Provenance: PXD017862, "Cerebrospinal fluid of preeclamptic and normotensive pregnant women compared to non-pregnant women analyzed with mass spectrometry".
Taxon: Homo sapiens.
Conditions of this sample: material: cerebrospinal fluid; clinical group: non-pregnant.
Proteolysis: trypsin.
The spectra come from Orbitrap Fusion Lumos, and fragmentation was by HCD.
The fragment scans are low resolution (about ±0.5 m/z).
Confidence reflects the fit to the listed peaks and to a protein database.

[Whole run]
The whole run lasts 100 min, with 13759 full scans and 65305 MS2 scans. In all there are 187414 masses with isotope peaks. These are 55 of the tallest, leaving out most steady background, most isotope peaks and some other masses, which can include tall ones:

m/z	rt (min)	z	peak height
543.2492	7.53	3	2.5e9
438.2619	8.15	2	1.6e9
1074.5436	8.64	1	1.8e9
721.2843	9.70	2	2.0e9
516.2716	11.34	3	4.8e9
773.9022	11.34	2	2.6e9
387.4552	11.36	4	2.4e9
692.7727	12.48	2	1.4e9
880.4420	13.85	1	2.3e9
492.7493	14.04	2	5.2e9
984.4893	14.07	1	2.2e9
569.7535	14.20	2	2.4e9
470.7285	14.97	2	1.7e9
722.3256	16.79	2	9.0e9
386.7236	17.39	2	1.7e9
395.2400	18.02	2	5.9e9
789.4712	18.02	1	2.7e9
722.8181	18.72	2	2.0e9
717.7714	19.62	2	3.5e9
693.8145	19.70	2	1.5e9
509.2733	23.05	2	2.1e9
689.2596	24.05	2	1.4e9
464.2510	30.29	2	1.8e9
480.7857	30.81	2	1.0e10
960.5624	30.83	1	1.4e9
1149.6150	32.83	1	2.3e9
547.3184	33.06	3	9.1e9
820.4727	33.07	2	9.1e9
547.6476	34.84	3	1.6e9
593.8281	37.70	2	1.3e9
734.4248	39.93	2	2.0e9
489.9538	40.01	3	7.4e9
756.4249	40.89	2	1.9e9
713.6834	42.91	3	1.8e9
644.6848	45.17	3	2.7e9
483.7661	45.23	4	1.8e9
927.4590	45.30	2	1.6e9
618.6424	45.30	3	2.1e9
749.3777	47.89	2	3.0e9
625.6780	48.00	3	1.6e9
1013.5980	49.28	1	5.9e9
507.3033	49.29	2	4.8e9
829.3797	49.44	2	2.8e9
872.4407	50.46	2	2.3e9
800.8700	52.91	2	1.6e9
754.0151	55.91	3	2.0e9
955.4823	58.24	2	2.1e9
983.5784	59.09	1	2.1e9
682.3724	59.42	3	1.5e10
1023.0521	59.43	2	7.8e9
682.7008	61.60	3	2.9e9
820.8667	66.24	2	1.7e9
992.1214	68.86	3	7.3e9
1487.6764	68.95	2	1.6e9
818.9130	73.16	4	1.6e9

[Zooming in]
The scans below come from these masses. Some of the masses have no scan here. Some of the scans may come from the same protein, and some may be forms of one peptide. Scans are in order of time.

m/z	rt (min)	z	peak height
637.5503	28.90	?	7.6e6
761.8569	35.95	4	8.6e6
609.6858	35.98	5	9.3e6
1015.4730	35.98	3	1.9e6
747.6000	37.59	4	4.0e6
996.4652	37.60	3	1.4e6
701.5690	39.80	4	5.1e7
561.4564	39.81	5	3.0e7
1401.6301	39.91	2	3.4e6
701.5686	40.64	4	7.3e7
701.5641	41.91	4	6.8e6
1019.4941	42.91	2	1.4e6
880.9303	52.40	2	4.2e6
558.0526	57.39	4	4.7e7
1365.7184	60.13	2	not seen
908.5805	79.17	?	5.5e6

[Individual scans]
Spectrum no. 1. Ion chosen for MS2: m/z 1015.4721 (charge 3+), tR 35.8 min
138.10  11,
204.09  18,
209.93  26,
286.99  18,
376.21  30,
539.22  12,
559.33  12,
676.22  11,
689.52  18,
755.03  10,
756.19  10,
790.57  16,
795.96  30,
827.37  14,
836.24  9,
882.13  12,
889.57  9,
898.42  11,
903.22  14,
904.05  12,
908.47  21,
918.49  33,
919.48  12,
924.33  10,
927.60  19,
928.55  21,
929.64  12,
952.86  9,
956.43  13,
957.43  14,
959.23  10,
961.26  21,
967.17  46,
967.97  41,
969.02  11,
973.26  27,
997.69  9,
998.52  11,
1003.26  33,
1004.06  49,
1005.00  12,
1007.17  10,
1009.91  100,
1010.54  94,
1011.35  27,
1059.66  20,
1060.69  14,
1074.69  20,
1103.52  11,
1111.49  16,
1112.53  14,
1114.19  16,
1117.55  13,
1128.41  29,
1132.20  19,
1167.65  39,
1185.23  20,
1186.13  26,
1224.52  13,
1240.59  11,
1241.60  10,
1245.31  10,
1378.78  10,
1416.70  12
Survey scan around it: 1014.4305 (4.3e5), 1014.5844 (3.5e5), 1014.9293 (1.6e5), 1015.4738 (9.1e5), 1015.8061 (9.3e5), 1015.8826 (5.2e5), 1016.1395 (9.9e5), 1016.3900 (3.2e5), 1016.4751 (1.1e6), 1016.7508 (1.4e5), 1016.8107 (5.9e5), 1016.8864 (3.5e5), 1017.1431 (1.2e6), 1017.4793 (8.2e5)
Interpretation: SRWQQGNVFSC(+57.02)SVMHEALHNHYTQK, 99%
Source protein: Immunoglobulin gamma-1 heavy chain (P0DOX5) (or a close relative)
Assigned peaks:
y2 2+ 138.10
y3 376.21
y4 539.22
y5 676.22
y7 927.60
y9 1111.49
y10 1240.59
y11 2+ 689.52
y12 2+ 755.03
b8 956.43
b9 1103.52
b15 2+ 903.22
b17 2+ 1003.26
b18 2+ 1059.66
b19 2+ 1128.41
b20 2+ 1185.23
b21 3+ 836.24
b23 3+ 924.33
y6 or b20 3+ 790.57
b24 3+ or b16 2+ 967.17
p-H2O 3+ 1009.91
y10 M+1 1241.60

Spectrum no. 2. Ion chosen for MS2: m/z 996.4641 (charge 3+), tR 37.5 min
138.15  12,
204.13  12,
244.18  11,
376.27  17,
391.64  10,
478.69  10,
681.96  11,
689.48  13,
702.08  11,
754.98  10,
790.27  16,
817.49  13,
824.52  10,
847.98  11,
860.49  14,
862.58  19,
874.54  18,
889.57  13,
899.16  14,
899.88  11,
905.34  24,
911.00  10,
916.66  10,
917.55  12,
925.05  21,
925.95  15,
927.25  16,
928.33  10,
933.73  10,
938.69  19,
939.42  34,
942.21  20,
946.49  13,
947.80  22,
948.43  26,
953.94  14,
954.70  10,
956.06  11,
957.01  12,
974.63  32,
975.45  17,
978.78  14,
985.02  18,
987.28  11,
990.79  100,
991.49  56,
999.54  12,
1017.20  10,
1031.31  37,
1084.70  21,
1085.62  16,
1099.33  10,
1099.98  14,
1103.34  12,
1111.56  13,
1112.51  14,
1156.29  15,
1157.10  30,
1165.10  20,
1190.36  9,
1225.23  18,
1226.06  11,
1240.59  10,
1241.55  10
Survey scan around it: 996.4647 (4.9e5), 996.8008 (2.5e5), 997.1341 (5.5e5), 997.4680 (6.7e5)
Against scan 1, this peptide measures about 57.02 Da lighter. Recurring here: that scan's b9, y2 2+, y3, y7, y9, y10, y11 2+ and y12 2+. Shifted by that mass, divided by the ion's charge: that scan's b15 2+ to 874.54, b17 2+ to 974.63, b18 2+ to 1031.31, b20 2+ to 1156.29.
Interpretation: SRWQQGNVFSCSVMHEALHNHYTQK, 99%
Source protein: Immunoglobulin gamma-1 heavy chain (P0DOX5) (or a close relative)
Assigned peaks:
y2 2+ 138.15
y3 376.27
y6 790.27
y7 927.25
y9 1111.56
y10 1240.59
y11 2+ 689.48
y12 2+ 754.98
y14 2+ 847.98
b2 244.18
b8 2+ 478.69
b9 1103.34
b10 1190.36
b15 2+ 874.54
b16 2+ 938.69
b17 2+ 974.63
b18 2+ 1031.31
b19 2+ 1099.33
b20 2+ 1156.29
b21 2+ 1225.23
p-H2O 3+ 990.79
y7 M+1 928.33
y10 M+1 1241.55

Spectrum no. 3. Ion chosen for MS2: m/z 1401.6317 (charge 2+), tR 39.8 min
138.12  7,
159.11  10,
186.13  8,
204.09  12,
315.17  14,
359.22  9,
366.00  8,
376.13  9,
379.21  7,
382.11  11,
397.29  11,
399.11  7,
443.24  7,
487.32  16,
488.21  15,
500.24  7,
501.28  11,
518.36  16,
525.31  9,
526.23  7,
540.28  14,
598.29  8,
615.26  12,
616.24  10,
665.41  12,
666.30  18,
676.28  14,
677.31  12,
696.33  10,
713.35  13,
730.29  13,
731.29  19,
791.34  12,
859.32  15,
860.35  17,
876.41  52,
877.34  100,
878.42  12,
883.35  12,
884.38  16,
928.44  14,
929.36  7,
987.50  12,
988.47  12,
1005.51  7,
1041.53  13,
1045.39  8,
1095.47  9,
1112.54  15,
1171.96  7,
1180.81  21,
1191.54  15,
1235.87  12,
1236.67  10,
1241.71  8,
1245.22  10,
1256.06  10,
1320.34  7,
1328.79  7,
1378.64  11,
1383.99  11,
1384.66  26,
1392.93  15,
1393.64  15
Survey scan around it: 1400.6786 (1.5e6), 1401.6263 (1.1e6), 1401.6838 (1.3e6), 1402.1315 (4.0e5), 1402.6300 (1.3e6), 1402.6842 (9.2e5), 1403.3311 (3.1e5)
Interpretation: WQQGNVFSC(+57.02)SVMHEALHNHYTQ(+0.98)K, 60% or WQQGNVFSC(+57.02)SVMHEALHN(+0.98)HYTQK, 30%
Too few site-determining ions to place the modification firmly.
Source protein: Immunoglobulin gamma-1 heavy chain (P0DOX5) (or a close relative)
Assigned peaks for the leading candidate:
y4 540.28
y5 677.31
y6 791.34
y7 928.44
y8 1041.53
y9 1112.54
y10 1241.71
y11 1378.64
y17 2+ 1045.39
y20 2+ 1180.81
b2 315.17
b3 443.24
b4 500.24
b6 713.35
b7 860.35
b22 2+ 1328.79
y3-H2O 359.22
b6-NH3 696.33
y9-NH3 or y18 2+ 1095.47
p-H2O 2+ 1392.93

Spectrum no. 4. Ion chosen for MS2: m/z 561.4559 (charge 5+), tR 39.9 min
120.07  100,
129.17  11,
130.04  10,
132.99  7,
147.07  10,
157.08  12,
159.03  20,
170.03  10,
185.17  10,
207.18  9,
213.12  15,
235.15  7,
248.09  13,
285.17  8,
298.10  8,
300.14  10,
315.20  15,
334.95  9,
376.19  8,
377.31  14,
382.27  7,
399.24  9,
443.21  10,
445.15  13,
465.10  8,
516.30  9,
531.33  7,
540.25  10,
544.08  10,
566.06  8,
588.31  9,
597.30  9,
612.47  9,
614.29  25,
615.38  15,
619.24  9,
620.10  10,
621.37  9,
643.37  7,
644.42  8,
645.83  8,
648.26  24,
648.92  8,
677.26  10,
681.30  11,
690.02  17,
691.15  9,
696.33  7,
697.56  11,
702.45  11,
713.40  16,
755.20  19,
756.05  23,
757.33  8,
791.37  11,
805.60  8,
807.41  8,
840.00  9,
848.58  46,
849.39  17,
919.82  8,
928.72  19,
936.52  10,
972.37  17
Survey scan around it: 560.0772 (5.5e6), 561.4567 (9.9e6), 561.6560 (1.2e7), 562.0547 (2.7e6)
Interpretation: WQQGNVFSC(+57.02)SVMHEALHNHYTQ(+0.98)K with an M+1 precursor, 90%
Source protein: Immunoglobulin gamma-1 heavy chain (P0DOX5) (or a close relative)
Assigned peaks:
y1 147.07
y3 377.31
y4 540.25
y5 677.26
y6 791.37
y10 2+ 621.37
y11 2+ 690.02
y14 2+ 848.58
y14 3+ 566.06
b2 315.20
b3 443.21
b5 614.29
b6 713.40
y1-H2O 129.17
b5-NH3 597.30
b6-NH3 696.33
F immonium 120.07

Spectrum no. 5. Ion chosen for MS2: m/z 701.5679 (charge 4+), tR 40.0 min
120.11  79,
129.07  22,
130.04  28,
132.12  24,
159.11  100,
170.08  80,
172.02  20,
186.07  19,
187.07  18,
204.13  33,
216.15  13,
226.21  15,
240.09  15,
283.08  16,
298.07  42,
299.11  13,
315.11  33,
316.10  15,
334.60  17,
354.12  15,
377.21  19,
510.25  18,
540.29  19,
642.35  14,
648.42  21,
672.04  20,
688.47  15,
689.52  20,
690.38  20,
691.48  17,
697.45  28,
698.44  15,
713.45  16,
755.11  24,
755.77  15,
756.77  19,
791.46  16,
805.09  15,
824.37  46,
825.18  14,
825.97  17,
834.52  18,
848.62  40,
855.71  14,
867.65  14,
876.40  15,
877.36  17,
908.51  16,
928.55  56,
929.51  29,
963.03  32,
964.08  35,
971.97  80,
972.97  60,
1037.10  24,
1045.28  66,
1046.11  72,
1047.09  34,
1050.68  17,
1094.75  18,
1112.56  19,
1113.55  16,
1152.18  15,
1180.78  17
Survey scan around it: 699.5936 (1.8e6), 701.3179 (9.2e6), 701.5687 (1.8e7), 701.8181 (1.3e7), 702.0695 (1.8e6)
Interpretation: WQQGNVFSC(+57.02)SVMHEALHNHYTQ(+0.98)K with an M+1 precursor, 85%
Source protein: Immunoglobulin gamma-1 heavy chain (P0DOX5) (or a close relative)
Assigned peaks:
y3 377.21
y4 540.29
y6 791.46
y9 1112.56
y12 2+ 755.77
y13 2+ 805.09
y14 2+ 848.62
y16 2+ 971.97
y16 3+ 648.42
y17 2+ 1045.28
y19 2+ 1152.18
y20 2+ 1180.78
b2 315.11
y1-H2O 129.07
y1-NH3 130.04
b2-NH3 298.07
y7 or y15 2+ 928.55
F immonium 120.11
W immonium 159.11
y9 M+1 1113.55

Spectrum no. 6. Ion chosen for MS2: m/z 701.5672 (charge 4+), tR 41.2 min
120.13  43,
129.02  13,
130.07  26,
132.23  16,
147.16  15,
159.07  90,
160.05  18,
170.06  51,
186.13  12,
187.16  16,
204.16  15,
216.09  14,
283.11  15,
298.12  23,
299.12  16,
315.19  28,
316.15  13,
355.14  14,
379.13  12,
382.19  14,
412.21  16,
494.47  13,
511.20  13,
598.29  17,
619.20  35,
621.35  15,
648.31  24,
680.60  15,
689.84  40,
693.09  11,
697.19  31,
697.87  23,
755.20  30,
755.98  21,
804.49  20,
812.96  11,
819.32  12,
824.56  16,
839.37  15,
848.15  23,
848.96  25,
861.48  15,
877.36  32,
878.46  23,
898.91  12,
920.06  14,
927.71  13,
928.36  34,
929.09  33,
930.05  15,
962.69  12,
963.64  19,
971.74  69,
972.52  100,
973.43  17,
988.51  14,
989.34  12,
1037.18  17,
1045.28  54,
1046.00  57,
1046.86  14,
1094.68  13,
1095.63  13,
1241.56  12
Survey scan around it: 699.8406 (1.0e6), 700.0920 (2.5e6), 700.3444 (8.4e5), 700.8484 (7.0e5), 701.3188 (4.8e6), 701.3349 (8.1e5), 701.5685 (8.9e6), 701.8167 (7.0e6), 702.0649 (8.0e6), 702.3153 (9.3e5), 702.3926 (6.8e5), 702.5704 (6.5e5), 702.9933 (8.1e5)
Interpretation: WQ(+0.98)QGNVFSC(+57.02)SVMHEALHNHYTQ(+0.98)K, 25% or WQQGNVFSC(+57.02)SVMHEALHN(+0.98)HYTQK with an M+1 precursor, 25% or WQQ(+0.98)GNVFSC(+57.02)SVMHEALHNHYTQ(+0.98)K, 20% or WQQGN(+0.98)VFSC(+57.02)SVMHEALHNHYTQ(+0.98)K, 10%
Source protein: Immunoglobulin gamma-1 heavy chain (P0DOX5) (or a close relative), if the peptide is right
Assigned peaks for the leading candidate:
y1 147.16
y10 1241.56
y10 2+ 621.35
y11 2+ 689.84
y16 2+ 971.74
y17 2+ 1045.28
b7 861.48
y1-H2O 129.02
y1-NH3 130.07
b2-H2O 298.12
b5-NH3 or b10 2+ 598.29
y7 or y15 2+ 928.36
p-H2O 4+ 697.19
F immonium 120.13
W immonium 159.07

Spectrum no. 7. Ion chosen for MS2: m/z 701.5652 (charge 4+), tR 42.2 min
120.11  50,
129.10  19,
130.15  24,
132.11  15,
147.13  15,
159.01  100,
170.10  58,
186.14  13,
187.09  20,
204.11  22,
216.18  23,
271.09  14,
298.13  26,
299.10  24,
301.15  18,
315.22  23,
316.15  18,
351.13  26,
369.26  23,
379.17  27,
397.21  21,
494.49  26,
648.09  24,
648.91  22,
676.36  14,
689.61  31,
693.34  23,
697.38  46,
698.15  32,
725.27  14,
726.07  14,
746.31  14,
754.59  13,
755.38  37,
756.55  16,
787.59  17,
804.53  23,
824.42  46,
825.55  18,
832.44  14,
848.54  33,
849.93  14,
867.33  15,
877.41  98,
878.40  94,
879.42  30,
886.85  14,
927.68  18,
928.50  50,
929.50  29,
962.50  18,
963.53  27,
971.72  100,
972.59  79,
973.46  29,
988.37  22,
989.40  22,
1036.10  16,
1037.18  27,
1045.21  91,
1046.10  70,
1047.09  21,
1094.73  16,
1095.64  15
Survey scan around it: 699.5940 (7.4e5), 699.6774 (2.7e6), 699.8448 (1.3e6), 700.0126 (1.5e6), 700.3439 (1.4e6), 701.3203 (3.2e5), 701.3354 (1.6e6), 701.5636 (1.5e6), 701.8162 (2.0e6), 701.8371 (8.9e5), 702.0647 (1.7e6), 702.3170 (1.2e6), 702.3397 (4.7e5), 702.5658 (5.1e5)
Interpretation: WQ(+0.98)QGNVFSC(+57.02)SVMHEALHN(+0.98)HYTQK, 35% or WQQ(+0.98)GNVFSC(+57.02)SVMHEALHN(+0.98)HYTQK, 20% or WQ(+0.98)QGNVFSC(+57.02)SVMHEALHNHYTQ(+0.98)K, 15% or WQQGN(+0.98)VFSC(+57.02)SVMHEALHN(+0.98)HYTQK, 10%
Too few site-determining ions to place the modification firmly.
Source protein: Immunoglobulin gamma-1 heavy chain (P0DOX5) (or a close relative), if the peptide is right
Assigned peaks for the leading candidate:
y1 147.13
y5 676.36
y11 2+ 689.61
y12 2+ 755.38
y14 2+ 848.54
y16 2+ 971.72
y17 2+ 1045.21
y20 3+ 787.59
b11 2+ 648.09
y1-H2O 129.10
y1-NH3 130.15
b2-H2O 298.13
y7 or y15 2+ 928.50
F immonium 120.11
W immonium 159.01

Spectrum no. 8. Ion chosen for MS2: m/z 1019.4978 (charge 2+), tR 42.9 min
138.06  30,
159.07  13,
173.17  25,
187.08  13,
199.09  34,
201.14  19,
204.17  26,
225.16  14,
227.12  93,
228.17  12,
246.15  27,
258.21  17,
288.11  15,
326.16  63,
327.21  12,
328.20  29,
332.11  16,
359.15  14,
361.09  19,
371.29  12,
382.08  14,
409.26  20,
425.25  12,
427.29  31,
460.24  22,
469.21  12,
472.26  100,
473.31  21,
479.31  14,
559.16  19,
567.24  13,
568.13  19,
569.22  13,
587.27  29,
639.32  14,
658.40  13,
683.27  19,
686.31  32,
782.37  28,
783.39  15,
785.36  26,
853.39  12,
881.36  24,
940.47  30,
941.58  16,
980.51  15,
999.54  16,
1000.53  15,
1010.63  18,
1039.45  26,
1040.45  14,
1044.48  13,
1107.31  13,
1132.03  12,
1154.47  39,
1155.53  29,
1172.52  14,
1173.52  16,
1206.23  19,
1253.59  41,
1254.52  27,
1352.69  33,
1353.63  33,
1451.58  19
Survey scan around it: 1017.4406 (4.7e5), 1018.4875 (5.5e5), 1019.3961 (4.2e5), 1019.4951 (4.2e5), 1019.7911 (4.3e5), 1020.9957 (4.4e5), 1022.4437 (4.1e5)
Interpretation: PEVTC(+57.02)VVVDVSHEDPEVK, 99%
Source protein: Immunoglobulin gamma-1 heavy chain (P0DOX5) (or a close relative)
Assigned peaks:
y2 246.15
y4 472.26
y7 853.39
y8 940.47
y9 1039.45
y10 1154.47
y11 1253.59
y12 1352.69
b2 227.12
b3 326.16
b4 427.29
b6 686.31
b7 785.36
b9 999.54
b4-H2O 409.26
a2 199.09
a5 559.16
a6 658.40
b5 or y5 587.27
b13 or y13 1451.58
p-H2O 2+ 1010.63
y4 M+1 473.31
y8 M+1 941.58
y9 M+1 1040.45
y10 M+1 1155.53
y11 M+1 1254.52
y12 M+1 1353.63

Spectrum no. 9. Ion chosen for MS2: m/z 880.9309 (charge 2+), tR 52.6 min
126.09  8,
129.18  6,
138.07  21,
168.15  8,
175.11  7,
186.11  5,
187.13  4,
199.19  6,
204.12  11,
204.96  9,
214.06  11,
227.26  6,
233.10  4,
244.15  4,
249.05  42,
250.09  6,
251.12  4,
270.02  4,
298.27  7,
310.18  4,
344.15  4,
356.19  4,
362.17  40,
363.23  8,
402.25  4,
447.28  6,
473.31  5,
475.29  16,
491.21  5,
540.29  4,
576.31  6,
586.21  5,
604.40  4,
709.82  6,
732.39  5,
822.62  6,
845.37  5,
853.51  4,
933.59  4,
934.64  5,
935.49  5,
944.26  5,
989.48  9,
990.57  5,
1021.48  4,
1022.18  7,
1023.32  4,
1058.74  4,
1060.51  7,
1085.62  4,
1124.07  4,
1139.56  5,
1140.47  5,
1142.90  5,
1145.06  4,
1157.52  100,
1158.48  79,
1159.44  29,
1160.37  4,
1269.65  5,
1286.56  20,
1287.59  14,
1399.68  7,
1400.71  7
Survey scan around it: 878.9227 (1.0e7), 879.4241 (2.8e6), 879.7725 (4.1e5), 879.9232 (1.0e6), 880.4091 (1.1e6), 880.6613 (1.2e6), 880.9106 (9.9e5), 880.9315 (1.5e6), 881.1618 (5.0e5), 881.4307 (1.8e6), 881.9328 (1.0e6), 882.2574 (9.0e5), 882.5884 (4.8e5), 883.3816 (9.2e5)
Interpretation: TM(+15.99)LLQ(+0.98)PAGSLGSYSYR, 40%
Source protein: Prostaglandin-H2 D-isomerase (PTGDS, P41222), if the peptide is right
Assigned peaks:
y1 175.11
y6 732.39
y7 845.37
y9 989.48
y10 1060.51
y11 1157.52
y12 1286.56
y13 1399.68
b2 249.05
b3 362.17
b4 475.29
b5 604.40
y11-H2O 1139.56
y11-NH3 1140.47
y12-NH3 1269.65
b3-H2O 344.15
b5-H2O 586.21
a4 447.28
a5 576.31
b3 M+1 363.23
y9 M+1 990.57
y11 M+1 1158.48
y12 M+1 1287.59
y13 M+1 1400.71

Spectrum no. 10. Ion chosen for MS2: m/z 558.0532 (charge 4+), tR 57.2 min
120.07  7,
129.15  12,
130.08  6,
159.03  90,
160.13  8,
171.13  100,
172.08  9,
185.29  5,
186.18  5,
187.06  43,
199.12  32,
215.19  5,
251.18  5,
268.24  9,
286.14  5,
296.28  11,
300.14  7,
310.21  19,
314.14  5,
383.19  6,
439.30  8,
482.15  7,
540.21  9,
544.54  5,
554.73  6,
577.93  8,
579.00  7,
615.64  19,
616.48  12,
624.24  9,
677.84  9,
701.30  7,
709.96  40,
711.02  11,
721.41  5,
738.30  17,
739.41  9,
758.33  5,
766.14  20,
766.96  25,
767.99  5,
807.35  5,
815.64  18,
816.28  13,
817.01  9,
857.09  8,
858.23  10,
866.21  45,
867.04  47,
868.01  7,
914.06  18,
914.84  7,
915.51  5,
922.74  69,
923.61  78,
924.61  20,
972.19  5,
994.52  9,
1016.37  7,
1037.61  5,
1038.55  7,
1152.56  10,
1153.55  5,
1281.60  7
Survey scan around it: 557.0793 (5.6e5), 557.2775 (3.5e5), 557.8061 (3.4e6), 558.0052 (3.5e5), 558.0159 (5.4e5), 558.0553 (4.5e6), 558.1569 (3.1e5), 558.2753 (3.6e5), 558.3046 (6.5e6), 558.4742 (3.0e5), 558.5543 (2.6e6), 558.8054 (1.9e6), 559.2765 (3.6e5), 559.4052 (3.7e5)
Interpretation: VVSVLTVLHQ(+0.98)DWLNGKEYK, 55% or VVSVLTVLHQDWLN(+0.98)GKEYK, 35%
Too few site-determining ions to place the modification firmly.
Source protein: Immunoglobulin gamma-1 heavy chain (P0DOX5) (or a close relative)
Assigned peaks for the leading candidate:
y2 310.21
y3 439.30
y5 624.24
y6 738.30
y8 1037.61
y9 1152.56
y10 1281.60
y11 2+ 709.96
y12 2+ 766.14
y13 2+ 816.28
y13 3+ 544.54
y14 2+ 866.21
y15 2+ 922.74
y15 3+ 615.64
y17 3+ 677.84
b2 199.12
b3 286.14
y1-H2O 129.15
y6-NH3 721.41
y15-H2O 2+ 914.06
b3-H2O 268.24
a2 171.13
W immonium 159.03
y6 M+1 739.41
y9 M+1 1153.55

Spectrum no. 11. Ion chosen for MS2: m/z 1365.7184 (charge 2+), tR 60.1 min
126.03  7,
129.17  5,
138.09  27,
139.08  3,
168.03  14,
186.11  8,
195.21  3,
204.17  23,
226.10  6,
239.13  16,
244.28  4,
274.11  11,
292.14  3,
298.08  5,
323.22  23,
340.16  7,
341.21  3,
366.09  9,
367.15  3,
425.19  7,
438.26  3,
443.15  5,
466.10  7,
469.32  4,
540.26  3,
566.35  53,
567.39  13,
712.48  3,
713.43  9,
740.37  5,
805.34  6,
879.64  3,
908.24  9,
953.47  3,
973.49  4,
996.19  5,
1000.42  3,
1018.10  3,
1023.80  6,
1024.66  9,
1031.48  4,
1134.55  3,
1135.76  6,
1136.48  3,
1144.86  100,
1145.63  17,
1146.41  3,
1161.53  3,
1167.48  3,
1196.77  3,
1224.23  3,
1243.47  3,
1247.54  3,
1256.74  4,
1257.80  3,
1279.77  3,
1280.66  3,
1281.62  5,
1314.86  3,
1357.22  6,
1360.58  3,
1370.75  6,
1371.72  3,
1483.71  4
Interpretation: THTCPPCPAPELLGGPSVFLFPPKPK, 90%
Source protein: Immunoglobulin gamma-1 heavy chain (P0DOX5) (or a close relative)
Assigned peaks:
y2 244.28
y4 469.32
y5 566.35
y6 713.43
y8 973.49
y11 1256.74
y13 1370.75
y19 2+ 996.19
y22 2+ 1144.86
b2 239.13
b3 340.16
b4 443.15
b5 540.26
b7 740.37
b9 908.24
b11 1134.55
b12 1247.54
b13 1360.58
y1-H2O 129.17
y2-H2O 226.10
b3-NH3 323.22
b4-H2O 425.19
y5 M+1 567.39
y11 M+1 1257.80
y13 M+1 1371.72

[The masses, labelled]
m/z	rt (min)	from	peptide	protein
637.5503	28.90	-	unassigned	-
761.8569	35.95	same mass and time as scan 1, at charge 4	SRWQQGNVFSC(+57.02)SVMHEALHNHYTQK	Immunoglobulin gamma-1 heavy chain (P0DOX5) (or a close relative)
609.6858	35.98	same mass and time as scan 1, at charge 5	SRWQQGNVFSC(+57.02)SVMHEALHNHYTQK	Immunoglobulin gamma-1 heavy chain (P0DOX5) (or a close relative)
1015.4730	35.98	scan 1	SRWQQGNVFSC(+57.02)SVMHEALHNHYTQK	Immunoglobulin gamma-1 heavy chain (P0DOX5) (or a close relative)
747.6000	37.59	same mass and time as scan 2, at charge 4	SRWQQGNVFSCSVMHEALHNHYTQK	Immunoglobulin gamma-1 heavy chain (P0DOX5) (or a close relative)
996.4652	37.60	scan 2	SRWQQGNVFSCSVMHEALHNHYTQK	Immunoglobulin gamma-1 heavy chain (P0DOX5) (or a close relative)
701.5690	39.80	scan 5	WQQGNVFSC(+57.02)SVMHEALHNHYTQ(+0.98)K with an M+1 precursor	Immunoglobulin gamma-1 heavy chain (P0DOX5) (or a close relative)
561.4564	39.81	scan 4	WQQGNVFSC(+57.02)SVMHEALHNHYTQ(+0.98)K with an M+1 precursor	Immunoglobulin gamma-1 heavy chain (P0DOX5) (or a close relative)
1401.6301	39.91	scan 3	WQQGNVFSC(+57.02)SVMHEALHNHYTQ(+0.98)K (site uncertain)	Immunoglobulin gamma-1 heavy chain (P0DOX5) (or a close relative)
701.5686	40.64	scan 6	WQ(+0.98)QGNVFSC(+57.02)SVMHEALHNHYTQ(+0.98)K (only a guess)	Immunoglobulin gamma-1 heavy chain (P0DOX5) (or a close relative), if the peptide is right
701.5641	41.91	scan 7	WQ(+0.98)QGNVFSC(+57.02)SVMHEALHN(+0.98)HYTQK (only a guess)	Immunoglobulin gamma-1 heavy chain (P0DOX5) (or a close relative), if the peptide is right
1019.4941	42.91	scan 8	PEVTC(+57.02)VVVDVSHEDPEVK	Immunoglobulin gamma-1 heavy chain (P0DOX5) (or a close relative)
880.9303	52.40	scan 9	TM(+15.99)LLQ(+0.98)PAGSLGSYSYR (only a guess)	PTGDS, if the peptide is right
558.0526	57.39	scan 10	VVSVLTVLHQ(+0.98)DWLNGKEYK (site uncertain)	Immunoglobulin gamma-1 heavy chain (P0DOX5) (or a close relative)
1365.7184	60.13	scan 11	THTCPPCPAPELLGGPSVFLFPPKPK	Immunoglobulin gamma-1 heavy chain (P0DOX5) (or a close relative)
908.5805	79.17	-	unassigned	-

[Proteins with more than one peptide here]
- Scans 1, 2, 3, 4, 5, 8, 10 and 11: 5 peptides of Immunoglobulin gamma-1 heavy chain (P0DOX5). These scans cover residues 225-250, 259-276, 304-322 and 417-441 of its 449 residues. Each could also come from a close relative. Scans 6 and 7 may belong here too.